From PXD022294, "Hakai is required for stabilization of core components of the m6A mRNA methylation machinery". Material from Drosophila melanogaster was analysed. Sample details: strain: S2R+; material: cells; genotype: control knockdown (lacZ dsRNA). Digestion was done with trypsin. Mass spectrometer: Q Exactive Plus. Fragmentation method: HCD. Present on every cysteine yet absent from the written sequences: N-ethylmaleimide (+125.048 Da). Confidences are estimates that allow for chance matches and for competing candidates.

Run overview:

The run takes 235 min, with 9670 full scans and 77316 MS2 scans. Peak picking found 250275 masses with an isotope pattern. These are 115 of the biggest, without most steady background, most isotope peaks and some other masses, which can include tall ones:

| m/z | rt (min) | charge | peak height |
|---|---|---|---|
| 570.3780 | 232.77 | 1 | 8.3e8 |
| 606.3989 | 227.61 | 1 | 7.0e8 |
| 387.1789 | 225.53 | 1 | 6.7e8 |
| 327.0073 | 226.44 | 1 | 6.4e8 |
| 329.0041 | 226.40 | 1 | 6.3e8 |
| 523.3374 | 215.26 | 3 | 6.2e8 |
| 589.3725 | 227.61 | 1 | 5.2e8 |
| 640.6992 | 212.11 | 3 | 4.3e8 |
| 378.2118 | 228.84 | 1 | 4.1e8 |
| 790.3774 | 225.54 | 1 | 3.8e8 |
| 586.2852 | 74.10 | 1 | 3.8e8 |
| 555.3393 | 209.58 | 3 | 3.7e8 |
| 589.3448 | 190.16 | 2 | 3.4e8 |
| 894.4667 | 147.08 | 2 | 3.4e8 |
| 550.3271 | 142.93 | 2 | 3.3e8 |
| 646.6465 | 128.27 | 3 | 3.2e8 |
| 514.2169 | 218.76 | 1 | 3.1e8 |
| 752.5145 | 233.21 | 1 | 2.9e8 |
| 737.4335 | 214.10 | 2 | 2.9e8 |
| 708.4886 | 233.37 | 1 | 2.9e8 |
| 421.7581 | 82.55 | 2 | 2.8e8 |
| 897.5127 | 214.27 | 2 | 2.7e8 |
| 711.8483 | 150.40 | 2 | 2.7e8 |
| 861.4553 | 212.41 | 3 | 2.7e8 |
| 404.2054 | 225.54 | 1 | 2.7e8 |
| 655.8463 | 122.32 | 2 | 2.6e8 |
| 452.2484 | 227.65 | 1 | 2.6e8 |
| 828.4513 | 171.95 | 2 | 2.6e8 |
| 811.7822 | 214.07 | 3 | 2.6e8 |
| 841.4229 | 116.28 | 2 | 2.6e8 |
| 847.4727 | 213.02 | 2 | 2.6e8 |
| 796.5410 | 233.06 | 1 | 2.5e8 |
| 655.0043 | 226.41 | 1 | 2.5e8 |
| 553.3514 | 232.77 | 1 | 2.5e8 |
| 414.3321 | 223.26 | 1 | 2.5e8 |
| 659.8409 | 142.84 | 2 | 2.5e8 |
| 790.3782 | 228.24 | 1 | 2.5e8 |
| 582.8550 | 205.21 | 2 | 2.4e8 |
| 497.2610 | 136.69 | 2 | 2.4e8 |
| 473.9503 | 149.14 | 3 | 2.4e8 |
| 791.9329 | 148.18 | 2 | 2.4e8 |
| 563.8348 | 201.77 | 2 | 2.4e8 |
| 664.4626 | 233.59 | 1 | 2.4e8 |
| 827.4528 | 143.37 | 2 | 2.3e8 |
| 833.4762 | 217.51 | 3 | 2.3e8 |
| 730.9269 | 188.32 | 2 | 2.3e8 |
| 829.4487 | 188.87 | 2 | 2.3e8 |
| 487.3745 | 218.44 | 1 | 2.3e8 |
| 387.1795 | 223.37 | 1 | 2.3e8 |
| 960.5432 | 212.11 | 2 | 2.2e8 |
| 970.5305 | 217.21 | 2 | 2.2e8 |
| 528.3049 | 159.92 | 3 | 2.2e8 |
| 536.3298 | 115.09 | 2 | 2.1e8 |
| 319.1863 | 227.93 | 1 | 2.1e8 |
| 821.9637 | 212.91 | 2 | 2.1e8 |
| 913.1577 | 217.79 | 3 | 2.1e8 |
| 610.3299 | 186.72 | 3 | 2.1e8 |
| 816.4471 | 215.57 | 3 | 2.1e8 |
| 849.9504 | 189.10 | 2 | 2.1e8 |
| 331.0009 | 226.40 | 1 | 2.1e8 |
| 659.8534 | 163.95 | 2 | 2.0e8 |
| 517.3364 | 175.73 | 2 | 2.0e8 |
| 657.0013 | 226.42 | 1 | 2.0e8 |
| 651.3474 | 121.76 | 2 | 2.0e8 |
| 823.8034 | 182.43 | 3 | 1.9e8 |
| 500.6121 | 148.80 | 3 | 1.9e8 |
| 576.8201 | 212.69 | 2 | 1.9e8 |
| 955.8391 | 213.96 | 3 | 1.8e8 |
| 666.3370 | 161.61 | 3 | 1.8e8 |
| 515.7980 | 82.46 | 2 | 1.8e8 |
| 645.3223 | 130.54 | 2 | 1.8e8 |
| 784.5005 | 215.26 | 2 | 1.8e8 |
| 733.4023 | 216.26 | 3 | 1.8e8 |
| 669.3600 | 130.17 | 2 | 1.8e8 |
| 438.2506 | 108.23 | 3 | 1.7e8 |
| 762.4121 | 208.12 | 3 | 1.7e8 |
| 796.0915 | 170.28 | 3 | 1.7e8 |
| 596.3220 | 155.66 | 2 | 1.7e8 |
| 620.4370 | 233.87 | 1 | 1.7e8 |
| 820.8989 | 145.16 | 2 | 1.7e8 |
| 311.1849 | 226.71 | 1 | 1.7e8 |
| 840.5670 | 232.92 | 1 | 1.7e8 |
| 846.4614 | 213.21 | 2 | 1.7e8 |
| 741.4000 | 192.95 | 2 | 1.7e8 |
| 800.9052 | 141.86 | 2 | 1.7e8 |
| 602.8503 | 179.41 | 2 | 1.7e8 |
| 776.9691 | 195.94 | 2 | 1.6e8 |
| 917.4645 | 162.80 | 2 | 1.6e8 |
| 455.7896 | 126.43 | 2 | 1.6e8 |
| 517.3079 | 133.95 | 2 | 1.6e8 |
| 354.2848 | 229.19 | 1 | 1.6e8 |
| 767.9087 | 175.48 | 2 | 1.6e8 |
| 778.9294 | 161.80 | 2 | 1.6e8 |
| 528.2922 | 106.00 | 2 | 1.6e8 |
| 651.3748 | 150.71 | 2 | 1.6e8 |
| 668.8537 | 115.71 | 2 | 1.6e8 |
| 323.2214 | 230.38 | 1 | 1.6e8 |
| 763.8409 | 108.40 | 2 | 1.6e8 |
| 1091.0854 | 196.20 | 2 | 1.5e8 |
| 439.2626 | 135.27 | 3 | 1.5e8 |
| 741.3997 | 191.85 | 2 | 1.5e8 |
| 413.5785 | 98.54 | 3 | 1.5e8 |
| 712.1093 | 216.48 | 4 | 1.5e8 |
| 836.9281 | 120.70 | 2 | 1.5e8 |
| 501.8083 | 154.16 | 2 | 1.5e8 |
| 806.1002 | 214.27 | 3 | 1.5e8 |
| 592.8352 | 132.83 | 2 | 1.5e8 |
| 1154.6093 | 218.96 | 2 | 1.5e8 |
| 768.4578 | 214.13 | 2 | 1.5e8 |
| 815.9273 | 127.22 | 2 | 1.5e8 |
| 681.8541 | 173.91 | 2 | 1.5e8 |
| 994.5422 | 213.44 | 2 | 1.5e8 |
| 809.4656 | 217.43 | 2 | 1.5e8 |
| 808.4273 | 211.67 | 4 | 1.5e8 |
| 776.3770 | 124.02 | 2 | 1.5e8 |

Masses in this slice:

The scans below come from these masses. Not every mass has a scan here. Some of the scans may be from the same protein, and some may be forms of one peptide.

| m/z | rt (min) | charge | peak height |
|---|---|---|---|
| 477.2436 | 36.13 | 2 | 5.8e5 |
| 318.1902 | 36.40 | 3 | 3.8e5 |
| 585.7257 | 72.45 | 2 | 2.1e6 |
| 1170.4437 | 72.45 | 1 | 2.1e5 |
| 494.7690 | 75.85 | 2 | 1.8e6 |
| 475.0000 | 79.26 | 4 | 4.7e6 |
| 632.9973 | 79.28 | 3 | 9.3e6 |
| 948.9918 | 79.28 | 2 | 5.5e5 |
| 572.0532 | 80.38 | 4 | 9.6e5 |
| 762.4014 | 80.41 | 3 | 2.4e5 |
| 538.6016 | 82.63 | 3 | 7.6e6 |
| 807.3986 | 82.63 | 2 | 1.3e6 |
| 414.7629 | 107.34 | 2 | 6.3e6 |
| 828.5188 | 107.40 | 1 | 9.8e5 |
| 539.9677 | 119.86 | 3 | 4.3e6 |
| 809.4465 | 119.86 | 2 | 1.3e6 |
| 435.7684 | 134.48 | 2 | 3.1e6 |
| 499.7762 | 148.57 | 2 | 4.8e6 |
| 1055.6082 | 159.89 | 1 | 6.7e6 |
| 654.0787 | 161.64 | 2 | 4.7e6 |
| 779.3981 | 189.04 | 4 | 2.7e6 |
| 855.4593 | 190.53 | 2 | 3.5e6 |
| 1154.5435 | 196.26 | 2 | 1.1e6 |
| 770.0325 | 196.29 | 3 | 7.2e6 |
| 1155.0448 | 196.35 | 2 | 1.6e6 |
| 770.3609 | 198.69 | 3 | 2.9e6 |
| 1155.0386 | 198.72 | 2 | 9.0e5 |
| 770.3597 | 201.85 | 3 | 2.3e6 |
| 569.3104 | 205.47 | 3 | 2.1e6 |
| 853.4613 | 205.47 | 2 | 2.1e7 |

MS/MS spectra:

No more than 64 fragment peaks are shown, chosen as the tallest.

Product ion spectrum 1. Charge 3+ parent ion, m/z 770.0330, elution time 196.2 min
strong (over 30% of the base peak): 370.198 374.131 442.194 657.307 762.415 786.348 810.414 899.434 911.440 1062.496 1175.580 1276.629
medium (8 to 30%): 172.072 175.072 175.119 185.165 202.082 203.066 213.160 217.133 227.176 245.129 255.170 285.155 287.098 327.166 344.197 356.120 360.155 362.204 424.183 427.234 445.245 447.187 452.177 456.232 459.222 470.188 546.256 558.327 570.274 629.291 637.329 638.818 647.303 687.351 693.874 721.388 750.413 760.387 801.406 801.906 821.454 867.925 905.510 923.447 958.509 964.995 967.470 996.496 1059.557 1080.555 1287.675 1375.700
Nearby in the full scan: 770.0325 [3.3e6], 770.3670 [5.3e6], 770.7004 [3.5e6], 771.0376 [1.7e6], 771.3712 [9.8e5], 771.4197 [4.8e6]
Peak labels: 175.119 -> y1 +R, 456.232 -> y4 +GSH, 570.274 -> y5 +N, 657.307 -> y6 +S, 786.348 -> y7 +E, 899.434 -> y8 +L, 1062.496 -> y9 +Y, 1175.580 -> y10 +L, 1276.629 -> y11 +T, 638.818 -> y11++, 1375.700 -> y12 +V, 810.414 -> y14++ +PF, 867.925 -> y15++ +D, 911.440 -> y16++ +S, 996.496 -> y18++ +GL, 203.066 -> b2 +DS, 374.131 -> b4 +NG, 801.406 -> y14-H2O++, 801.906 -> y14-NH3++, 356.120 -> b4-H2O, 470.188 -> b5-NH3, 175.072 -> a2, 172.072 -> int NG, 202.082 -> int SN, 217.133 -> int PF-CO, 245.129 -> int PF, 285.155 -> int NGL, 344.197 -> int PFV, 360.155 -> int DPF, 445.245 -> int PFVT, 447.187 -> int SDPF, 459.222 -> int DPFV, 558.327 -> int PFVTL, 721.388 -> int PFVTLY
Putative peptide: DSNGLSDPFVTLYLESNGSHR (99%)
Protein: Protein unc-13 homolog 4B (stac, Q9VBY8)

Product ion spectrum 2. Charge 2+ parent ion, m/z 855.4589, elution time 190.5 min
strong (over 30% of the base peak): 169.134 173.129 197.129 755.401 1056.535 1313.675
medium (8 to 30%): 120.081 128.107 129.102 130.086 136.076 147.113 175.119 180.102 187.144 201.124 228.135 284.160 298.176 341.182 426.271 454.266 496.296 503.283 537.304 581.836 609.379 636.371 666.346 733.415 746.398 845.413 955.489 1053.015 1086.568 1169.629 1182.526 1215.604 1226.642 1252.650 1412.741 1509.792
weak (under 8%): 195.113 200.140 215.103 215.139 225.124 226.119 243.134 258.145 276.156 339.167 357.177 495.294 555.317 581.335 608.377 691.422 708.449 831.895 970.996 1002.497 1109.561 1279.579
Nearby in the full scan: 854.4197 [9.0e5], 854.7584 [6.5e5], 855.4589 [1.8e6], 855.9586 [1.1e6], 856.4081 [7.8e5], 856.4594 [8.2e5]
Peak labels: 147.113 -> y1 +K, 276.156 -> y2 +E, 503.283 -> y4 +NL, 666.346 -> y5 +Y, 955.489 -> y7 +VW[+3.9949], 1056.535 -> y8 +T, 1169.629 -> y9 +L, 1226.642 -> y10 +G, 1313.675 -> y11 +S, 1412.741 -> y12 +V, 1509.792 -> y13 +P, 755.401 -> y13++, 201.124 -> b2 +SI, 298.176 -> b3 +P, 129.102 -> y1-H2O, 130.086 -> y1-NH3, 258.145 -> y2-H2O, 746.398 -> y13-H2O++, 636.371 -> b7-H2O, 173.129 -> a2, 169.134 -> int PV-CO, 187.144 -> int LT-CO, 197.129 -> int PV, 200.140 -> int NL-CO, 215.139 -> int LT, 225.124 -> int LE-H2O, 228.135 -> int NL, 243.134 -> int LE, 284.160 -> int PVS, 339.167 -> int NLE-H2O, 341.182 -> int PVSG, 357.177 -> int NLE, 454.266 -> int PVSGL, 555.317 -> int PVSGLT, 136.076 -> immonium Y
Putative peptide: SIPVSGLTVW[+3.9949]YNLEK (90%)
Protein: Protein unc-13 homolog 4B (stac, Q9VBY8)

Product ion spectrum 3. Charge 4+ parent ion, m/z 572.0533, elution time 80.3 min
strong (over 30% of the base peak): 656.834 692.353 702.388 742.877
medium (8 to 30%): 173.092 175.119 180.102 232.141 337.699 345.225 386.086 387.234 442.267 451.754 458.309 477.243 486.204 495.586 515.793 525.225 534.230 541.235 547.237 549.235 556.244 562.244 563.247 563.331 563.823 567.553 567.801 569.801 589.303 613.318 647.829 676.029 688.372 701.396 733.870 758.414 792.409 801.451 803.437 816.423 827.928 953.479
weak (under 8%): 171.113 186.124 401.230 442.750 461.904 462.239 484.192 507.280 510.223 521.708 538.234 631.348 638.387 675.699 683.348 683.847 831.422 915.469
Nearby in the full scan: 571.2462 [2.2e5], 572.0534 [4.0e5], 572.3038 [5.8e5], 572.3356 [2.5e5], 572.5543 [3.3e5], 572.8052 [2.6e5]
Peak labels: 175.119 -> y1 +R, 232.141 -> y2 +G, 345.225 -> y3 +I, 458.309 -> y4 +L, 701.396 -> y6 +NE, 816.423 -> y7 +D, 953.479 -> y8 +H, 477.243 -> y8++, 569.801 -> y10++ +GK, 613.318 -> y11++ +S, 656.834 -> y12++ +S, 692.353 -> y13++ +A, 461.904 -> y13+++, 742.877 -> y14++ +T, 495.586 -> y14+++, 792.409 -> y15++ +V, 827.928 -> y16++ +A, 675.699 -> y19+++ +KEI, 631.348 -> b5, 702.388 -> b6 +A, 801.451 -> b7 +V, 401.230 -> b7++, 451.754 -> b8++ +T, 647.829 -> y12-H2O++, 683.348 -> y13-H2O++, 733.870 -> y14-H2O++, 638.387 -> b6-CH4SO, 442.750 -> b8-H2O++, 567.553 -> precursor-H2O++++, 567.801 -> precursor-NH3++++, 171.113 -> int AV, 173.092 -> int TA, 186.124 -> int GK, 442.267 -> int KEIA, 462.239 -> y13+++ isotope, 676.029 -> y19+++ isotope, 683.847 -> y13-H2O++ isotope
Putative peptide: LM[+15.9949]KEIAVTASSGKHDNELIGR (99%)
Protein: Protein unc-13 homolog 4B (stac, Q9VBY8)

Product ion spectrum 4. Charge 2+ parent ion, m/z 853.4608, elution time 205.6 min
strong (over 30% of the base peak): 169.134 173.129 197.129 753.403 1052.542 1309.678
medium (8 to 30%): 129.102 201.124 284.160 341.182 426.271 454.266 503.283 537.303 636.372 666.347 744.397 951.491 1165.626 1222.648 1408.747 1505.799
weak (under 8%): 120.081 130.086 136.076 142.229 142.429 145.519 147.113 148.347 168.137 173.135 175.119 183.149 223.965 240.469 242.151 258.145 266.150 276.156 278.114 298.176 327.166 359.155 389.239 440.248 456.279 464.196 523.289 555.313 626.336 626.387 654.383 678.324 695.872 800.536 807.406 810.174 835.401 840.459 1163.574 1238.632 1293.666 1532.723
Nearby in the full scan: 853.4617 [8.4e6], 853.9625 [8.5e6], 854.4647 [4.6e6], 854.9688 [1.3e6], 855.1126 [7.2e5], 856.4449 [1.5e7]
Against scan 2, the neutral mass is about 4.00 Da lighter. Recurring here: scan 2's b2, b3, y1, y2, y4 and y5. Moved by the same mass: that scan's y7 to 951.491, y8 to 1052.542, y9 to 1165.626, y10 to 1222.648, y11 to 1309.678.
Peak labels: 147.113 -> y1 +K, 276.156 -> y2 +E, 389.239 -> y3 +L, 503.283 -> y4 +N, 666.347 -> y5 +Y, 951.491 -> y7 +VW, 1052.542 -> y8 +T, 1165.626 -> y9 +L, 1222.648 -> y10 +G, 1309.678 -> y11 +S, 1408.747 -> y12 +V, 1505.799 -> y13 +P, 753.403 -> y13++, 201.124 -> b2 +SI, 298.176 -> b3 +P, 654.383 -> b7, 129.102 -> y1-H2O, 130.086 -> y1-NH3, 258.145 -> y2-H2O, 835.401 -> y6-NH3, 695.872 -> y12-H2O++, 744.397 -> y13-H2O++, 523.289 -> b6-H2O, 636.372 -> b7-H2O, 173.129 -> a2, 626.387 -> a7, 169.134 -> int PV-CO, 197.129 -> int PV, 266.150 -> int PVS-H2O, 278.114 -> int YN, 284.160 -> int PVS, 341.182 -> int PVSG, 454.266 -> int PVSGL, 464.196 -> int WYN, 555.313 -> int PVSGLT, 136.076 -> immonium Y
Putative peptide: SIPVSGLTVWYNLEK (99%)
Protein: Protein unc-13 homolog 4B (stac, Q9VBY8)

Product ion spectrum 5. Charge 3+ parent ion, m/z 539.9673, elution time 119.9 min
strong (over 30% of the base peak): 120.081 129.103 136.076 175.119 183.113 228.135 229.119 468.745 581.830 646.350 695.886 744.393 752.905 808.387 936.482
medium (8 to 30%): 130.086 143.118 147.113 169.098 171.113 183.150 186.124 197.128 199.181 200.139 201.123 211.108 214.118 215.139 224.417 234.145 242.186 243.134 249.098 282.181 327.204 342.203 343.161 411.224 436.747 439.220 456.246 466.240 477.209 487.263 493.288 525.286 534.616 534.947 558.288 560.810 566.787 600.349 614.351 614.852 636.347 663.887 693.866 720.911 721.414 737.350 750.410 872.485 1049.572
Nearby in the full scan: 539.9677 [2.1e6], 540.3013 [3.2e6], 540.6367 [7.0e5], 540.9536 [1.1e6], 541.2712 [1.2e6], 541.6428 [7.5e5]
Peak labels: 147.113 -> y1 +K, 234.145 -> y2 +S, 737.350 -> y6, 808.387 -> y7 +A, 936.482 -> y8 +K, 468.745 -> y8++, 1049.572 -> y9 +I, 525.286 -> y9++, 581.830 -> y10++ +I, 646.350 -> y11++ +E, 695.886 -> y12++ +V, 752.905 -> y13++ +N, 228.135 -> b2 +LN, 327.204 -> b3 +V, 456.246 -> b4 +E, 129.103 -> y1-H2O, 130.086 -> y1-NH3, 872.485 -> y8-CH4SO, 436.747 -> y8-CH4SO++, 493.288 -> y9-CH4SO++, 614.351 -> y11-CH4SO++, 663.887 -> y12-CH4SO++, 720.911 -> y13-CH4SO++, 744.393 -> y13-NH3++, 211.108 -> b2-NH3, 439.220 -> b4-NH3, 200.139 -> a2, 186.124 -> int NV-CO, 201.123 -> int VE-CO, 214.118 -> int NV, 215.139 -> int EI-CO, 229.119 -> int VE, 242.186 -> int IK, 243.134 -> int EI, 342.203 -> int VEI, 343.161 -> int NVE, 614.852 -> y11-CH4SO++ isotope, 721.414 -> y13-CH4SO++ isotope
Putative peptide: LNVEIIKAENLM[+15.9949]SK (99%)
Protein: Protein unc-13 homolog 4B (stac, Q9VBY8)

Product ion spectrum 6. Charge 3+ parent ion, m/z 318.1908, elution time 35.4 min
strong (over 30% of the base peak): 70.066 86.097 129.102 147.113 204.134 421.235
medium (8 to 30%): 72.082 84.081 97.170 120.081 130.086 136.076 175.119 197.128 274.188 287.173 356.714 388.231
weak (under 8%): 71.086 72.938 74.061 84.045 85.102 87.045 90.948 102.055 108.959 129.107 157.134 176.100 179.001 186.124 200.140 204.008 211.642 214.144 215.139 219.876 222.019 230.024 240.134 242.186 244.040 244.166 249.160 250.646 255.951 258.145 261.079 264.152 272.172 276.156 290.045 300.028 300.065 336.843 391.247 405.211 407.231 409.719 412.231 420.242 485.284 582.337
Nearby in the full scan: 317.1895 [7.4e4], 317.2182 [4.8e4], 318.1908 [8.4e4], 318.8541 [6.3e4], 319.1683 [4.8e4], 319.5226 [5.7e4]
Peak labels: 175.119 -> y1 +R, 274.188 -> y2 +V, 388.231 -> y3 +N, 485.284 -> y4 +P, 582.337 -> y5 +P, 420.242 -> y7++ +KE, 242.186 -> b2 +LK, 70.066 -> immonium P, 72.082 -> immonium V, 84.045 -> immonium E-H2O, 84.081 -> immonium K-NH3, 86.097 -> immonium L/I, 102.055 -> immonium E
Putative peptide: LKEPPNVR (99%)
Protein: Protein unc-13 homolog 4B (stac, Q9VBY8)

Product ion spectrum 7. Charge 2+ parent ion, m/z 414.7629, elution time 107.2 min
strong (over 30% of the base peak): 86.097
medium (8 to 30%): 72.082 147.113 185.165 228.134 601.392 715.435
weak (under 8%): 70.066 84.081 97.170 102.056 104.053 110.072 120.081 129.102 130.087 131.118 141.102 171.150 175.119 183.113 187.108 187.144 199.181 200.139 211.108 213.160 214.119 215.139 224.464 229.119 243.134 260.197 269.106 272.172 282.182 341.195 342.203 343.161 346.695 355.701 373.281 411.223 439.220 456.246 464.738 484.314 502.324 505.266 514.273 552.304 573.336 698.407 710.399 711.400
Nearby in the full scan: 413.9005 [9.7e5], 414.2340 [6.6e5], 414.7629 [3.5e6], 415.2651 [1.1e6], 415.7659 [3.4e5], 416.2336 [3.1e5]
Against scan 5, the neutral mass is about 789.37 Da lighter. The peaks in common include scan 5's b2, b4 and y1. Shifted by that mass: scan 5's y9 to 260.197 (y2 here).
Peak labels: 147.113 -> y1 +K, 260.197 -> y2 +I, 373.281 -> y3 +I, 502.324 -> y4 +E, 601.392 -> y5 +V, 715.435 -> y6 +N, 228.134 -> b2 +LN, 456.246 -> b4 +VE, 129.102 -> y1-H2O, 130.087 -> y1-NH3, 484.314 -> y4-H2O, 698.407 -> y6-NH3, 211.108 -> b2-NH3, 439.220 -> b4-NH3, 552.304 -> b5-NH3, 200.139 -> a2, 214.119 -> int NV, 215.139 -> int EI-CO, 229.119 -> int VE, 243.134 -> int EI, 342.203 -> int VEI, 343.161 -> int NVE, 72.082 -> immonium V, 84.081 -> immonium K-NH3, 86.097 -> immonium L/I, 102.056 -> immonium E
Putative peptide: LNVEIIK (98%)
Protein: Protein unc-13 homolog 4B (stac, Q9VBY8)

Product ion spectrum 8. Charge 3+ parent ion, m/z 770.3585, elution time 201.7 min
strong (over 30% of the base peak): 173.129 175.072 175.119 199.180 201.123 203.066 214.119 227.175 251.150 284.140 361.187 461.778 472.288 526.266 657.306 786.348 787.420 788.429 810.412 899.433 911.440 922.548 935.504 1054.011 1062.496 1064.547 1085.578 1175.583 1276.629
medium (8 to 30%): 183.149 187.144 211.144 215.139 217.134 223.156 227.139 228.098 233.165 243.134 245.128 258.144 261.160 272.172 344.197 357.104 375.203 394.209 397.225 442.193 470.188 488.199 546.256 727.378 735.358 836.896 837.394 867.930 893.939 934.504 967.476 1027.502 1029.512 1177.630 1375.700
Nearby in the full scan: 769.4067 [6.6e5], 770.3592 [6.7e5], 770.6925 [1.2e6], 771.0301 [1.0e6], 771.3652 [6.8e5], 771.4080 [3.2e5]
Against scan 1, the neutral mass is about 0.98 Da heavier. Recurring here: that scan's y8, y9, y10, y11, y12, y14++, y15++ and y16++.
Peak labels: 175.119 -> y1 +R, 657.306 -> y6, 786.348 -> y7 +E, 899.433 -> y8 +L, 1062.496 -> y9 +Y, 1175.583 -> y10 +L, 1276.629 -> y11 +T, 1375.700 -> y12 +V, 810.412 -> y14++ +PF, 867.930 -> y15++ +D, 911.440 -> y16++ +S, 1054.011 -> y19++ +N[+0.9840]GL, 203.066 -> b2 +DS, 488.199 -> b5 +N[+0.9840]GL, 357.104 -> b4-H2O, 470.188 -> b5-H2O, 175.072 -> a2, 258.144 -> int GLS, 344.197 -> int PFV
Putative peptide: DSN[+0.9840]GLSDPFVTLYLESNGSHR (95%)
Protein: Protein unc-13 homolog 4B (stac, Q9VBY8)

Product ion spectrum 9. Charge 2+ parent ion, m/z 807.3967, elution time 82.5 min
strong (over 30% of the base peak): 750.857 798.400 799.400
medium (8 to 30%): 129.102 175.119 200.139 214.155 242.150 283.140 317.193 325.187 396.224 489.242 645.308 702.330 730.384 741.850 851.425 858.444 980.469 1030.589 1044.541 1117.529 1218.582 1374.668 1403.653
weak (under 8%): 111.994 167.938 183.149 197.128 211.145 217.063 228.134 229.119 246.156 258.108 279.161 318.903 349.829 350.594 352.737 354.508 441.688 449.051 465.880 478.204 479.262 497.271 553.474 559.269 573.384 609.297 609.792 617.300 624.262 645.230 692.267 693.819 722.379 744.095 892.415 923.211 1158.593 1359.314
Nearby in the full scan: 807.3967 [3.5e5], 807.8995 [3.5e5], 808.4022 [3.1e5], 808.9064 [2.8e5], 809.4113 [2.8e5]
Peak labels: 175.119 -> y1 +R, 246.156 -> y2 +A, 317.193 -> y3 +A, 609.297 -> y5 +YE, 722.379 -> y6 +I, 851.425 -> y7 +E, 980.469 -> y8 +E, 1117.529 -> y9 +H, 559.269 -> y9++, 1218.582 -> y10 +T, 609.792 -> y10++, 645.308 -> y11++ +A, 1403.653 -> y12 +N, 702.330 -> y12++, 750.857 -> y13++ +P, 211.145 -> b2 +IP, 325.187 -> b3 +N, 396.224 -> b4 +A, 497.271 -> b5 +T, 892.415 -> b8 +HEE, 693.819 -> y12-NH3++, 741.850 -> y13-H2O++, 479.262 -> b5-H2O, 617.300 -> b6-NH3, 183.149 -> a2, 798.400 -> precursor-H2O++, 283.140 -> int PNA
Putative peptide: IPNATHEEIYEAAR (99%)
Protein: Protein unc-13 homolog 4B (stac, Q9VBY8)

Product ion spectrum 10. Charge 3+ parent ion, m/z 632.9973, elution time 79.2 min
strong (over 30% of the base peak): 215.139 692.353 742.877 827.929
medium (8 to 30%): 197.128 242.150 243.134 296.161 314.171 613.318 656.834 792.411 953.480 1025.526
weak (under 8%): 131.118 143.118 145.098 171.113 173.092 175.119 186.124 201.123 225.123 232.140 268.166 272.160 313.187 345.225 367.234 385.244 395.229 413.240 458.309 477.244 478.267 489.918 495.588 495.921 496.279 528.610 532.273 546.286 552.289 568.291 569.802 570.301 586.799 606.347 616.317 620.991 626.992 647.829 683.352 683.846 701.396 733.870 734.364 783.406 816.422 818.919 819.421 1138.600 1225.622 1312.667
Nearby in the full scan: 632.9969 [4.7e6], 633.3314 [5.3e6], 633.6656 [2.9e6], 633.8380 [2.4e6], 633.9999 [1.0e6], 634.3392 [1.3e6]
Compared with scan 3, the neutral mass is about 388.21 Da lighter. The peaks in common include that scan's y8++, y10++, y11++, y12++, y13++, y14++, y15++ and y16++. Shifted by that mass: that scan's b5 to 243.134 (b2 here), b6 to 314.171 (b3 here), b7 to 413.240 (b4 here).
Peak labels: 175.119 -> y1 +R, 232.140 -> y2 +G, 345.225 -> y3 +I, 458.309 -> y4 +L, 701.396 -> y6 +NE, 953.480 -> y8 +HD, 477.244 -> y8++, 1138.600 -> y10 +GK, 569.802 -> y10++, 1225.622 -> y11 +S, 613.318 -> y11++, 1312.667 -> y12 +S, 656.834 -> y12++, 692.353 -> y13++ +A, 742.877 -> y14++ +T, 792.411 -> y15++ +V, 528.610 -> y15+++, 827.929 -> y16++ +A, 552.289 -> y16+++, 243.134 -> b2 +EI, 314.171 -> b3 +A, 413.240 -> b4 +V, 647.829 -> y12-H2O++, 683.352 -> y13-H2O++, 733.870 -> y14-H2O++, 734.364 -> y14-NH3++, 783.406 -> y15-H2O++, 818.919 -> y16-H2O++, 819.421 -> y16-NH3++, 225.123 -> b2-H2O, 296.161 -> b3-H2O, 395.229 -> b4-H2O, 496.279 -> b5-H2O, 215.139 -> a2, 385.244 -> a4, 626.992 -> precursor-H2O+++, 143.118 -> int AV-CO, 145.098 -> int TA-CO, 171.113 -> int AV, 173.092 -> int TA, 186.124 -> int GK, 201.123 -> int VT, 272.160 -> int AVT, 570.301 -> y10++ isotope
Putative peptide: EIAVTASSGKHDNELIGR (99%)
Protein: Protein unc-13 homolog 4B (stac, Q9VBY8)

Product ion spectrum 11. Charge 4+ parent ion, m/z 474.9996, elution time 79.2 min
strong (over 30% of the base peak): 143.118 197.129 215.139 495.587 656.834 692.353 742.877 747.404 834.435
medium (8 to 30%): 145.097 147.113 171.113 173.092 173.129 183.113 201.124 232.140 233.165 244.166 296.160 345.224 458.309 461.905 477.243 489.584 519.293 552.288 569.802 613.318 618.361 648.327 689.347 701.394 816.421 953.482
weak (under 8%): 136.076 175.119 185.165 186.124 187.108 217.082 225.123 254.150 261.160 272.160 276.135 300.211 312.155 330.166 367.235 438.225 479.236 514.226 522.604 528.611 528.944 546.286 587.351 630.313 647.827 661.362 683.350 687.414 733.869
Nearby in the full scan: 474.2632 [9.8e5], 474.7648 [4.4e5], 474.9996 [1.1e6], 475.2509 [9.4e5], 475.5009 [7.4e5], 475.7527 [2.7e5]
Same neutral mass as scan 10, in a different charge state and at about the same time. Shared peaks include that scan's y8++, y10++, y11++, y12++, y13++, y14++, y15+++ and y16+++.
Peak labels: 175.119 -> y1 +R, 232.140 -> y2 +G, 345.224 -> y3 +I, 458.309 -> y4 +L, 587.351 -> y5 +E, 701.394 -> y6 +N, 953.482 -> y8 +HD, 477.243 -> y8++, 569.802 -> y10++ +GK, 613.318 -> y11++ +S, 656.834 -> y12++ +S, 438.225 -> y12+++, 692.353 -> y13++ +A, 461.905 -> y13+++, 742.877 -> y14++ +T, 495.587 -> y14+++, 528.611 -> y15+++ +V, 552.288 -> y16+++ +A, 647.827 -> y12-H2O++, 648.327 -> y12-NH3++, 683.350 -> y13-H2O++, 733.869 -> y14-H2O++, 225.123 -> b2-H2O, 296.160 -> b3-H2O, 215.139 -> a2, 143.118 -> int AV-CO, 145.097 -> int TA-CO, 171.113 -> int AV, 173.092 -> int TA, 173.129 -> int VT-CO, 183.113 -> int VT-H2O, 186.124 -> int GK, 201.124 -> int VT, 254.150 -> int AVT-H2O, 272.160 -> int AVT, 528.944 -> y15+++ isotope
Putative peptide: EIAVTASSGKHDNELIGR (99%)
Protein: Protein unc-13 homolog 4B (stac, Q9VBY8)

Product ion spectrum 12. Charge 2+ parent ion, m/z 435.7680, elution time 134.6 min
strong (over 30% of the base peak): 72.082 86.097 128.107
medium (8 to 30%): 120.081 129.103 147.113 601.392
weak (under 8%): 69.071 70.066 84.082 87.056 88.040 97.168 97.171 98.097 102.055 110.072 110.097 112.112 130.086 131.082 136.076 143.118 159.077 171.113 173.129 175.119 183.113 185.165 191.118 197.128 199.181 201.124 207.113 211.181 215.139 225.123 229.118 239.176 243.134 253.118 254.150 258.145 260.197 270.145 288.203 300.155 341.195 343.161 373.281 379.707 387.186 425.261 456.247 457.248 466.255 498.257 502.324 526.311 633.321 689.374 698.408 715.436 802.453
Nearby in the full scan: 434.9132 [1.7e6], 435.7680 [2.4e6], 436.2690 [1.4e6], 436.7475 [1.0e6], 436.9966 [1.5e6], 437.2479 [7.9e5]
Against scan 7, this peptide measures about 42.01 Da heavier. Shared peaks include scan 7's y1, y2, y3, y4, y5 and y6. Moved by the same mass: scan 7's b2 to 270.145, b4 to 498.257.
Peak labels: 147.113 -> y1 +K, 260.197 -> y2 +I, 373.281 -> y3 +I, 502.324 -> y4 +E, 601.392 -> y5 +V, 715.436 -> y6 +N, 270.145 -> b2 +[+42.0106]-LN, 498.257 -> b4 +VE, 129.103 -> y1-H2O, 130.086 -> y1-NH3, 698.408 -> y6-NH3, 253.118 -> b2-NH3, 128.107 -> a1, 201.124 -> int VE-CO, 215.139 -> int EI-CO, 225.123 -> int EI-H2O, 229.118 -> int VE, 243.134 -> int EI, 343.161 -> int NVE, 456.247 -> int NVEI, 72.082 -> immonium V, 84.082 -> immonium K-NH3, 86.097 -> immonium L/I, 87.056 -> immonium N, 102.055 -> immonium E
Putative peptide: [+42.0106]-LNVEIIK (85%); alternatively anything else (15%)
Protein: Protein unc-13 homolog 4B (stac, Q9VBY8)

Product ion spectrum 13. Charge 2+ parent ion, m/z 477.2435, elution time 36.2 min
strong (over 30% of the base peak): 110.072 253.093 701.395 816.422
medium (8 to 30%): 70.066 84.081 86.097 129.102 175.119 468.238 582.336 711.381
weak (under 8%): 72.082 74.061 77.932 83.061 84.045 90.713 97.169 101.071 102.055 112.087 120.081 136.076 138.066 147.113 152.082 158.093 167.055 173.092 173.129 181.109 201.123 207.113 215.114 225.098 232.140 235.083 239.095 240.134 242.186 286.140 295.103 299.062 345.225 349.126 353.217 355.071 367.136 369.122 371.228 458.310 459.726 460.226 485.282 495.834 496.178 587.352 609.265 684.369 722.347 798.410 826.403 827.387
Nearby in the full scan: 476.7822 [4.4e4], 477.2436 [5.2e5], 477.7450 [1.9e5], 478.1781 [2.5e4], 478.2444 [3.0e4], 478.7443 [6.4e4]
Compared with scan 11, the neutral mass is about 943.50 Da lighter. The peaks in common include scan 11's y1, y2, y3, y4, y5 and y6.
Peak labels: 175.119 -> y1 +R, 232.140 -> y2 +G, 345.225 -> y3 +I, 458.310 -> y4 +L, 587.352 -> y5 +E, 701.395 -> y6 +N, 816.422 -> y7 +D, 253.093 -> b2 +HD, 367.136 -> b3 +N, 496.178 -> b4 +E, 609.265 -> b5 +L, 722.347 -> b6 +I, 158.093 -> y1-NH3, 215.114 -> y2-NH3, 684.369 -> y6-NH3, 798.410 -> y7-H2O, 235.083 -> b2-H2O, 349.126 -> b3-H2O, 225.098 -> a2, 468.238 -> precursor-H2O++, 84.045 -> immonium E-H2O, 86.097 -> immonium L/I, 102.055 -> immonium E, 110.072 -> immonium H, 112.087 -> immonium R-NH3
Putative peptide: HDNELIGR (99%)
Protein: Protein unc-13 homolog 4B (stac, Q9VBY8)

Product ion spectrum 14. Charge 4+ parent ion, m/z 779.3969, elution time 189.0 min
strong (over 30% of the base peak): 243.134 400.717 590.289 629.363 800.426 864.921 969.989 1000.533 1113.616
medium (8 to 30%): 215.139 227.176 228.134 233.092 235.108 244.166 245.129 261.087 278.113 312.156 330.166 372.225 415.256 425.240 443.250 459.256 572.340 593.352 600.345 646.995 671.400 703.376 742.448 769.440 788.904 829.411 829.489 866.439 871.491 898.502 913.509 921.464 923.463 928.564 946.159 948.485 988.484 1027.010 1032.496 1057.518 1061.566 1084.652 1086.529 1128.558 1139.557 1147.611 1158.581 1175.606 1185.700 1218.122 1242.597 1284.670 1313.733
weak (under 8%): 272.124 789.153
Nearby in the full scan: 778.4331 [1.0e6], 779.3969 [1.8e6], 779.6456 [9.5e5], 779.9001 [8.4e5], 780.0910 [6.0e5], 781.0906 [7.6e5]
Peak labels: 590.289 -> y5, 703.376 -> y6 +I, 800.426 -> y7 +P, 400.717 -> y7++, 913.509 -> y8 +L, 1000.533 -> y9 +S, 1147.611 -> y10 +F, 1284.670 -> y11 +H, 864.921 -> y14++ +WEE, 921.464 -> y15++ +I, 969.989 -> y16++ +P, 646.995 -> y16+++, 1027.010 -> y17++ +N, 1218.122 -> y21++, 946.159 -> y25+++, 278.113 -> b2 +YN, 948.485 -> b9, 1061.566 -> b10 +L, 1175.606 -> b11 +N, 1057.518 -> b18++, 261.087 -> b2-NH3, 1158.581 -> b11-NH3, 215.139 -> int TL, 228.134 -> int LN, 235.108 -> int FS
Putative peptide: YNSSVKPATLNPIWEEHFSLPITENAR via the M+1 peak (99%)
Protein: Protein unc-13 homolog 4B (stac, Q9VBY8)

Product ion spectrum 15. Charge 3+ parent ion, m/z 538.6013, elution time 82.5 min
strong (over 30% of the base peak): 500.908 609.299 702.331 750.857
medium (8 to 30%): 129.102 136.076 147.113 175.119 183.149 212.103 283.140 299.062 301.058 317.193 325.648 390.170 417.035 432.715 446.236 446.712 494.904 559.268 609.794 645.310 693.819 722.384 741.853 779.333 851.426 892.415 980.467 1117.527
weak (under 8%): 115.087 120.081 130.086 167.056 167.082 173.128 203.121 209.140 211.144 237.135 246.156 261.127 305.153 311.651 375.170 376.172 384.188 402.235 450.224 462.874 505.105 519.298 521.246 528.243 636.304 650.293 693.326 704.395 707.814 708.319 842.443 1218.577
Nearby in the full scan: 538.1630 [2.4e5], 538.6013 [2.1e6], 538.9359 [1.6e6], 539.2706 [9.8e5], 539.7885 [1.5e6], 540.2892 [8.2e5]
The same neutral mass as scan 9, at another charge and at about the same time. The peaks in common include scan 9's y8, y9, y9++, y10, y10++, y11++, y12++ and y13++.
Peak labels: 175.119 -> y1 +R, 246.156 -> y2 +A, 317.193 -> y3 +A, 446.236 -> y4 +E, 609.299 -> y5 +Y, 305.153 -> y5++, 722.384 -> y6 +I, 851.426 -> y7 +E, 980.467 -> y8 +E, 1117.527 -> y9 +H, 559.268 -> y9++, 1218.577 -> y10 +T, 609.794 -> y10++, 645.310 -> y11++ +A, 702.331 -> y12++ +N, 750.857 -> y13++ +P, 500.908 -> y13+++, 211.144 -> b2 +IP, 892.415 -> b8, 446.712 -> b8++, 636.304 -> y11-H2O++, 693.326 -> y12-H2O++, 693.819 -> y12-NH3++, 741.853 -> y13-H2O++, 183.149 -> a2, 212.103 -> int PN, 283.140 -> int PNA, 384.188 -> int PNAT, 521.246 -> int PNATH, 650.293 -> int PNATHE, 136.076 -> immonium Y
Putative peptide: IPNATHEEIYEAAR (99%)
Protein: Protein unc-13 homolog 4B (stac, Q9VBY8)

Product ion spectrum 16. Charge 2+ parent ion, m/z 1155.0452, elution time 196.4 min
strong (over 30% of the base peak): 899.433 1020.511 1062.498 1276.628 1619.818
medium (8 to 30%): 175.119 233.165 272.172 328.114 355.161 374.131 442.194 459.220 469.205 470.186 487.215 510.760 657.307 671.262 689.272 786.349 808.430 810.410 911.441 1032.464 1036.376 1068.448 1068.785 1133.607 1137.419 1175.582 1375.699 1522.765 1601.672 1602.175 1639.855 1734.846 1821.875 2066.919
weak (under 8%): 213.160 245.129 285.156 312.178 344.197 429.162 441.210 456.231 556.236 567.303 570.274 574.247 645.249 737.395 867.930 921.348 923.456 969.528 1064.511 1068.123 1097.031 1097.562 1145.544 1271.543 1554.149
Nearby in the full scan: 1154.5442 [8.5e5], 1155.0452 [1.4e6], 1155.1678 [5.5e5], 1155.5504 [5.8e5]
Peak labels: 175.119 -> y1 +R, 312.178 -> y2 +H, 456.231 -> y4 +GS, 570.274 -> y5 +N, 657.307 -> y6 +S, 786.349 -> y7 +E, 899.433 -> y8 +L, 1062.498 -> y9 +Y, 1175.582 -> y10 +L, 1276.628 -> y11 +T, 1375.699 -> y12 +V, 1619.818 -> y14 +PF, 810.410 -> y14++, 1734.846 -> y15 +D, 867.930 -> y15++, 1821.875 -> y16 +S, 911.441 -> y16++, 1097.031 -> y20++, 374.131 -> b4, 487.215 -> b5 +L, 574.247 -> b6 +S, 689.272 -> b7 +D, 1032.464 -> b10 +PFV, 469.205 -> b5-H2O, 470.186 -> b5-NH3, 556.236 -> b6-H2O, 671.262 -> b7-H2O, 459.220 -> a5, 1145.544 -> precursor-H2O++, 245.129 -> int PF, 285.156 -> int NGL, 344.197 -> int PFV
Putative peptide: DSNGLSDPFVTLYLESNGSHR via the M+1 peak (99%)
Protein: Protein unc-13 homolog 4B (stac, Q9VBY8)

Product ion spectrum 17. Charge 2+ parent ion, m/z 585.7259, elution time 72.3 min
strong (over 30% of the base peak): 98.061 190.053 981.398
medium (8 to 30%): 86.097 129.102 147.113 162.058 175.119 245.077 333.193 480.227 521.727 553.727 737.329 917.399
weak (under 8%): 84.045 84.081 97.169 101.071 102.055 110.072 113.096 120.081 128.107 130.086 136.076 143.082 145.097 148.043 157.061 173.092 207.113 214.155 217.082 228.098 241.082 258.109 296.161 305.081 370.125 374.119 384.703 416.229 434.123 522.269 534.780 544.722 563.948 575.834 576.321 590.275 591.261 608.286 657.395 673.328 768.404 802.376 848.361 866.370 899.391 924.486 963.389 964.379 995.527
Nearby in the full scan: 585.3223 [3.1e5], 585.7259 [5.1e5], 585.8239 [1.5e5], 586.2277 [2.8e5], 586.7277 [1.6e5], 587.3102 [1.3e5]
Peak labels: 147.113 -> y1 +K, 333.193 -> y2 +W, 480.227 -> y3 +M[+15.9949], 608.286 -> y4 +Q, 737.329 -> y5 +E, 866.370 -> y6 +E, 981.398 -> y7 +D, 190.053 -> b1 +[+42.0106]-M[+15.9949], 305.081 -> b2 +D, 434.123 -> b3 +E, 129.102 -> y1-H2O, 130.086 -> y1-NH3, 416.229 -> y3-CH4SO, 590.275 -> y4-H2O, 591.261 -> y4-NH3, 673.328 -> y5-CH4SO, 802.376 -> y6-CH4SO, 848.361 -> y6-H2O, 917.399 -> y7-CH4SO, 963.389 -> y7-H2O, 964.379 -> y7-NH3, 241.082 -> b2-CH4SO, 370.125 -> b3-CH4SO, 162.058 -> a1, 553.727 -> precursor-CH4SO++, 217.082 -> int DE-CO, 245.077 -> int DE, 258.109 -> int EQ, 374.119 -> int DEE, 84.045 -> immonium E-H2O, 84.081 -> immonium K-NH3, 101.071 -> immonium Q, 102.055 -> immonium E
Putative peptide: [+42.0106]-M[+15.9949]DEEQM[+15.9949]WK (99%)
Protein: Protein unc-13 homolog 4B (stac, Q9VBY8)

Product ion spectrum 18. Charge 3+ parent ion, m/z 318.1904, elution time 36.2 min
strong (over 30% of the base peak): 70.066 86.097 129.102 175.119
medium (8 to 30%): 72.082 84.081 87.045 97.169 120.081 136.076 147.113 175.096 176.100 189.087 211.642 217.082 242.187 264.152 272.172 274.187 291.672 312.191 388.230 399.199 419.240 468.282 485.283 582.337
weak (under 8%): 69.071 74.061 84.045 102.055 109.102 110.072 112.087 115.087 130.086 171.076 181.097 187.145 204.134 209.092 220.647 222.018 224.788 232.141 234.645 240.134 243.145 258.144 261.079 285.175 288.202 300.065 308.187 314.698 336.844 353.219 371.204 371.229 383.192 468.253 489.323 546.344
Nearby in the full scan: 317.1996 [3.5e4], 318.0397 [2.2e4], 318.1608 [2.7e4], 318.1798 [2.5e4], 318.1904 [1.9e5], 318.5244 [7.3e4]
Same precursor as scan 6. Shared peaks include that scan's b2, y1, y2, y3, y4 and y5.
Peak labels: 175.119 -> y1 +R, 274.187 -> y2 +V, 388.230 -> y3 +N, 485.283 -> y4 +P, 243.145 -> y4++, 582.337 -> y5 +P, 291.672 -> y5++, 242.187 -> b2 +LK, 371.229 -> b3 +E, 468.282 -> b4 +P, 234.645 -> b4++, 371.204 -> y3-NH3, 468.253 -> y4-NH3, 353.219 -> b3-H2O, 312.191 -> precursor-H2O+++, 240.134 -> int KE-H2O, 258.144 -> int KE, 70.066 -> immonium P, 72.082 -> immonium V, 84.045 -> immonium E-H2O, 84.081 -> immonium K-NH3, 86.097 -> immonium L/I, 102.055 -> immonium E, 112.087 -> immonium R-NH3
Putative peptide: LKEPPNVR (99%)
Protein: Protein unc-13 homolog 4B (stac, Q9VBY8)

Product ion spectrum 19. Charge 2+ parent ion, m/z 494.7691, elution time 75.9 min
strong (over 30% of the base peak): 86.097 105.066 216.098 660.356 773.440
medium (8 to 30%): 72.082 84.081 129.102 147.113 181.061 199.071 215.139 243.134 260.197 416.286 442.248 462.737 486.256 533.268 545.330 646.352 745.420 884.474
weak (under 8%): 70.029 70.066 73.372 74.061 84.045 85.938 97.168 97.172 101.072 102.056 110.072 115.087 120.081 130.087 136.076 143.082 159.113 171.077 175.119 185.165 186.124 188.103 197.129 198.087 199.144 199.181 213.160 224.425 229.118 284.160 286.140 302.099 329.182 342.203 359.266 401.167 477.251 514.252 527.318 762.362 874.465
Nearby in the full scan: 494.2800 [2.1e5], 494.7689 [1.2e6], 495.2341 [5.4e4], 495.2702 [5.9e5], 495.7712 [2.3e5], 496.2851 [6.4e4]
Peak labels: 147.113 -> y1 +K, 260.197 -> y2 +L, 359.266 -> y3 +V, 416.286 -> y4 +G, 545.330 -> y5 +E, 660.356 -> y6 +D, 773.440 -> y7 +I, 216.098 -> b2 +SQ, 329.182 -> b3 +I, 129.102 -> y1-H2O, 130.087 -> y1-NH3, 527.318 -> y5-H2O, 884.474 -> y8-NH3, 442.248 -> y8-H2O++, 198.087 -> b2-H2O, 199.071 -> b2-NH3, 188.103 -> a2, 486.256 -> precursor-NH3++, 185.165 -> int VL-CO, 213.160 -> int VL, 229.118 -> int ID, 286.140 -> int EGV, 302.099 -> int DEG, 401.167 -> int DEGV, 72.082 -> immonium V, 84.045 -> immonium E-H2O, 84.081 -> immonium K-NH3, 86.097 -> immonium L/I, 101.072 -> immonium Q, 102.056 -> immonium E
Putative peptide: SQIDEGVLK (99%)
Protein: Protein unc-13 homolog 4B (stac, Q9VBY8)
Looks chimeric with: LEVLTQER, 2+, precursor 494.28. Ions: 175.119 -> y1, 243.134 -> b2, 342.203 -> b3, 533.268 -> y4, 646.352 -> y5, 745.420 -> y6, 874.465 -> y7

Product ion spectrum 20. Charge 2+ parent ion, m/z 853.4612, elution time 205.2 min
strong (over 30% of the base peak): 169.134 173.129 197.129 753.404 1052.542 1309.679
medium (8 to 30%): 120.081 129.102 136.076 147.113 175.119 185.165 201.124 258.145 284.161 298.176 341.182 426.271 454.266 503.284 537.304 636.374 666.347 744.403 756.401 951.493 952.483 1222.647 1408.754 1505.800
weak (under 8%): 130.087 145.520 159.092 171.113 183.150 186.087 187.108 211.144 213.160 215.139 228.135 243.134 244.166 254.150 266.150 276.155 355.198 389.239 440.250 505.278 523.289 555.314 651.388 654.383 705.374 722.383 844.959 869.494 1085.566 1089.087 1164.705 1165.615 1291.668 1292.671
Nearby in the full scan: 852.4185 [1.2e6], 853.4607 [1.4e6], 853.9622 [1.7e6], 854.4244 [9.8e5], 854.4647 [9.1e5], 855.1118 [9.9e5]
The same precursor as scan 4 and at about the same time. Recurring here: scan 4's y5, y7, y8, y10, y11, y12, y13 and y13++.
Peak labels: 147.113 -> y1 +K, 276.155 -> y2 +E, 389.239 -> y3 +L, 503.284 -> y4 +N, 666.347 -> y5 +Y, 951.493 -> y7 +VW, 1052.542 -> y8 +T, 1222.647 -> y10 +GL, 1309.679 -> y11 +S, 1408.754 -> y12 +V, 1505.800 -> y13 +P, 753.404 -> y13++, 201.124 -> b2 +SI, 298.176 -> b3 +P, 654.383 -> b7, 129.102 -> y1-H2O, 130.087 -> y1-NH3, 258.145 -> y2-H2O, 1291.668 -> y11-H2O, 744.403 -> y13-H2O++, 523.289 -> b6-H2O, 636.374 -> b7-H2O, 173.129 -> a2, 169.134 -> int PV-CO, 171.113 -> int GL, 183.150 -> int IP-CO, 187.108 -> int VS, 197.129 -> int PV, 211.144 -> int IP, 215.139 -> int LT, 228.135 -> int NL, 243.134 -> int LE, 266.150 -> int PVS-H2O, 284.161 -> int PVS, 341.182 -> int PVSG, 454.266 -> int PVSGL, 555.314 -> int PVSGLT, 136.076 -> immonium Y, 159.092 -> immonium W, 1292.671 -> y11-H2O isotope
Putative peptide: SIPVSGLTVWYNLEK (99%)
Protein: Protein unc-13 homolog 4B (stac, Q9VBY8)

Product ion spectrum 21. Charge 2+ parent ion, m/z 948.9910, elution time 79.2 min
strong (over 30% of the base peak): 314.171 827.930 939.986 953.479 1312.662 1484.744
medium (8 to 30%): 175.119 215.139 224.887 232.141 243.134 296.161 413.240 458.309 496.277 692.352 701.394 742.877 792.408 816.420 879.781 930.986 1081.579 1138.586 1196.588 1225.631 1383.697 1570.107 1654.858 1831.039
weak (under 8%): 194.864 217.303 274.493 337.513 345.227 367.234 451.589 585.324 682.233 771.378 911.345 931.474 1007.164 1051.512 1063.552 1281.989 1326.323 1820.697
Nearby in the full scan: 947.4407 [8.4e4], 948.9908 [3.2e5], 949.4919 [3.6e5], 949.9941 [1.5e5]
Same neutral mass as scan 11, at another charge and at about the same time. Recurring here: scan 11's y1, y2, y3, y4, y6, y8, y13++ and y14++.
Peak labels: 175.119 -> y1 +R, 232.141 -> y2 +G, 345.227 -> y3 +I, 458.309 -> y4 +L, 701.394 -> y6 +NE, 953.479 -> y8 +HD, 1138.586 -> y10 +GK, 1225.631 -> y11 +S, 1312.662 -> y12 +S, 1383.697 -> y13 +A, 692.352 -> y13++, 1484.744 -> y14 +T, 742.877 -> y14++, 792.408 -> y15++ +V, 1654.858 -> y16 +A, 827.930 -> y16++, 243.134 -> b2 +EI, 314.171 -> b3 +A, 413.240 -> b4 +V, 585.324 -> b6 +TA, 1196.588 -> b12, 296.161 -> b3-H2O, 496.277 -> b5-H2O, 1063.552 -> b11-H2O, 215.139 -> a2, 939.986 -> precursor-H2O++
Putative peptide: EIAVTASSGKHDNELIGR (99%)
Protein: Protein unc-13 homolog 4B (stac, Q9VBY8)

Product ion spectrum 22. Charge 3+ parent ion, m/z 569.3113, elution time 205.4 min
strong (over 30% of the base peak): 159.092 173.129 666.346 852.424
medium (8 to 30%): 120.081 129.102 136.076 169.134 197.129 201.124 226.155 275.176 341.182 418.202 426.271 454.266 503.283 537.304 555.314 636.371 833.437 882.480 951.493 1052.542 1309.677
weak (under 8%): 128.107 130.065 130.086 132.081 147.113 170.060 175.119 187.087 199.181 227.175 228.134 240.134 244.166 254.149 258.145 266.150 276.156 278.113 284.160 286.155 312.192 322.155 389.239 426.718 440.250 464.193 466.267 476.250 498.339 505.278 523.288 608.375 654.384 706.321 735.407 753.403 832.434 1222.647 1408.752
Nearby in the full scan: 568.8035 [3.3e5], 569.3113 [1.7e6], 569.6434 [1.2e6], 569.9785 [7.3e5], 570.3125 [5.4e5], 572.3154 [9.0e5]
Same neutral mass as scan 20, in a different charge state and at about the same time. The peaks in common include that scan's y4, y5, y7, y8, y10, y11, y12 and y13++.
Peak labels: 147.113 -> y1 +K, 276.156 -> y2 +E, 389.239 -> y3 +L, 503.283 -> y4 +N, 666.346 -> y5 +Y, 852.424 -> y6 +W, 426.718 -> y6++, 951.493 -> y7 +V, 476.250 -> y7++, 1052.542 -> y8 +T, 1222.647 -> y10 +GL, 1309.677 -> y11 +S, 1408.752 -> y12 +V, 753.403 -> y13++ +P, 201.124 -> b2 +SI, 654.384 -> b7, 129.102 -> y1-H2O, 130.086 -> y1-NH3, 258.145 -> y2-H2O, 418.202 -> y6-NH3++, 466.267 -> b5-H2O, 523.288 -> b6-H2O, 636.371 -> b7-H2O, 173.129 -> a2, 169.134 -> int PV-CO, 197.129 -> int PV, 228.134 -> int NL, 266.150 -> int PVS-H2O, 278.113 -> int YN, 284.160 -> int PVS, 286.155 -> int VW, 341.182 -> int PVSG, 454.266 -> int PVSGL, 464.193 -> int WYN, 555.314 -> int PVSGLT, 136.076 -> immonium Y, 159.092 -> immonium W
Putative peptide: SIPVSGLTVWYNLEK (99%)
Protein: Protein unc-13 homolog 4B (stac, Q9VBY8)

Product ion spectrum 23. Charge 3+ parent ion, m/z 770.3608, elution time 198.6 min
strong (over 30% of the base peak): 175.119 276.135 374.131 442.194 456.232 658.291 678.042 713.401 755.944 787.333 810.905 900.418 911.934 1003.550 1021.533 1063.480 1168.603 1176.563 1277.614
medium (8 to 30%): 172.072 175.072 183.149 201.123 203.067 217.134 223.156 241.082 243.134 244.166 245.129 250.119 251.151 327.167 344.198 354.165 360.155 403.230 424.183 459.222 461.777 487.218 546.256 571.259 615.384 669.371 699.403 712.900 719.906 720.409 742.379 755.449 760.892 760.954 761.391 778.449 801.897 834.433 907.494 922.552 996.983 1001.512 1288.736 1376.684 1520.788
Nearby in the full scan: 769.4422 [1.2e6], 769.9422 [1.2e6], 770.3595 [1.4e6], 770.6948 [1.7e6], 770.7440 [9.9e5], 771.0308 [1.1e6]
Against scan 1, this peptide measures about 0.98 Da heavier. Shared peaks include that scan's b2, b4, y1 and y4. Shifted by that mass: scan 1's y5 to 571.259, y6 to 658.291, y7 to 787.333, y8 to 900.418, y9 to 1063.480.
Peak labels: 175.119 -> y1 +R, 456.232 -> y4 +GSH, 571.259 -> y5 +N[+0.9840], 658.291 -> y6 +S, 787.333 -> y7 +E, 900.418 -> y8 +L, 1063.480 -> y9 +Y, 1176.563 -> y10 +L, 1277.614 -> y11 +T, 1376.684 -> y12 +V, 810.905 -> y14++ +PF, 911.934 -> y16++ +SD, 996.983 -> y18++ +GL, 203.067 -> b2 +DS, 374.131 -> b4 +NG, 487.218 -> b5 +L, 801.897 -> y14-H2O++, 175.072 -> a2, 459.222 -> a5, 172.072 -> int NG, 201.123 -> int LS, 217.134 -> int PF-CO, 243.134 -> int LE, 245.129 -> int PF, 344.198 -> int PFV, 360.155 -> int DPF
Putative peptide: DSNGLSDPFVTLYLESN[+0.9840]GSHR (99%)
Protein: Protein unc-13 homolog 4B (stac, Q9VBY8)

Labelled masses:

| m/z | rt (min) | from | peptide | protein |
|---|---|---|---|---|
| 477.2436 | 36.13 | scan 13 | HDNELIGR | stac |
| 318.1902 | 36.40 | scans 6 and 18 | LKEPPNVR | stac |
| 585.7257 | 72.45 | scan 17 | [+42.0106]-M[+15.9949]DEEQM[+15.9949]WK | stac |
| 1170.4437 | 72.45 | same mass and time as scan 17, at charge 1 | [+42.0106]-M[+15.9949]DEEQM[+15.9949]WK | stac |
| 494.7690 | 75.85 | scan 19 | SQIDEGVLK | stac |
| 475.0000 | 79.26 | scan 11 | EIAVTASSGKHDNELIGR | stac |
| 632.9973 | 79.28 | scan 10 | EIAVTASSGKHDNELIGR | stac |
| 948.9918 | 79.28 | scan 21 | EIAVTASSGKHDNELIGR | stac |
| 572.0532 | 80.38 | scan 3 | LM[+15.9949]KEIAVTASSGKHDNELIGR | stac |
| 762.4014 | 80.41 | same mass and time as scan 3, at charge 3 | LM[+15.9949]KEIAVTASSGKHDNELIGR | stac |
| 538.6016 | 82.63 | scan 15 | IPNATHEEIYEAAR | stac |
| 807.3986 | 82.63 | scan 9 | IPNATHEEIYEAAR | stac |
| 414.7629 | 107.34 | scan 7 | LNVEIIK | stac |
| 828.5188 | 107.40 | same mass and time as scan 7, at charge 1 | LNVEIIK | stac |
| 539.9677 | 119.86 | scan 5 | LNVEIIKAENLM[+15.9949]SK | stac |
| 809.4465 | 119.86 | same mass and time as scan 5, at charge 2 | LNVEIIKAENLM[+15.9949]SK | stac |
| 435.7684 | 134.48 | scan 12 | [+42.0106]-LNVEIIK | stac |
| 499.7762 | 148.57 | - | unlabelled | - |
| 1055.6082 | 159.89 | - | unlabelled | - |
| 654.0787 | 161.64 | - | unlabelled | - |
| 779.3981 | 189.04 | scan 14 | YNSSVKPATLNPIWEEHFSLPITENAR via the M+1 peak | stac |
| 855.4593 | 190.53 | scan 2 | SIPVSGLTVW[+3.9949]YNLEK | stac |
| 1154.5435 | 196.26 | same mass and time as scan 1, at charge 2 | DSNGLSDPFVTLYLESNGSHR | stac |
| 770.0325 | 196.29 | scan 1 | DSNGLSDPFVTLYLESNGSHR | stac |
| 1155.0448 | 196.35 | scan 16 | DSNGLSDPFVTLYLESNGSHR via the M+1 peak | stac |
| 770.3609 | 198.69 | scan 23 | DSNGLSDPFVTLYLESN[+0.9840]GSHR | stac |
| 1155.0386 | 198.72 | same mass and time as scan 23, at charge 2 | DSNGLSDPFVTLYLESN[+0.9840]GSHR | stac |
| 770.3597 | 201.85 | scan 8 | DSN[+0.9840]GLSDPFVTLYLESNGSHR | stac |
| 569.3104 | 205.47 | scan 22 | SIPVSGLTVWYNLEK | stac |
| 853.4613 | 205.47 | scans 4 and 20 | SIPVSGLTVWYNLEK | stac |

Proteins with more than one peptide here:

- Scans 1, 2, 3, 4, 5, 6, 7, 8, 9, 10, 11, 12, 13, 14, 15, 16, 17, 18, 19, 20, 21, 22 and 23: 12 peptides of Protein unc-13 homolog 4B (stac, Q9VBY8). These scans cover residues 1-8, 48-56, 159-242, 278-298 and 305-319 of its 1153 residues.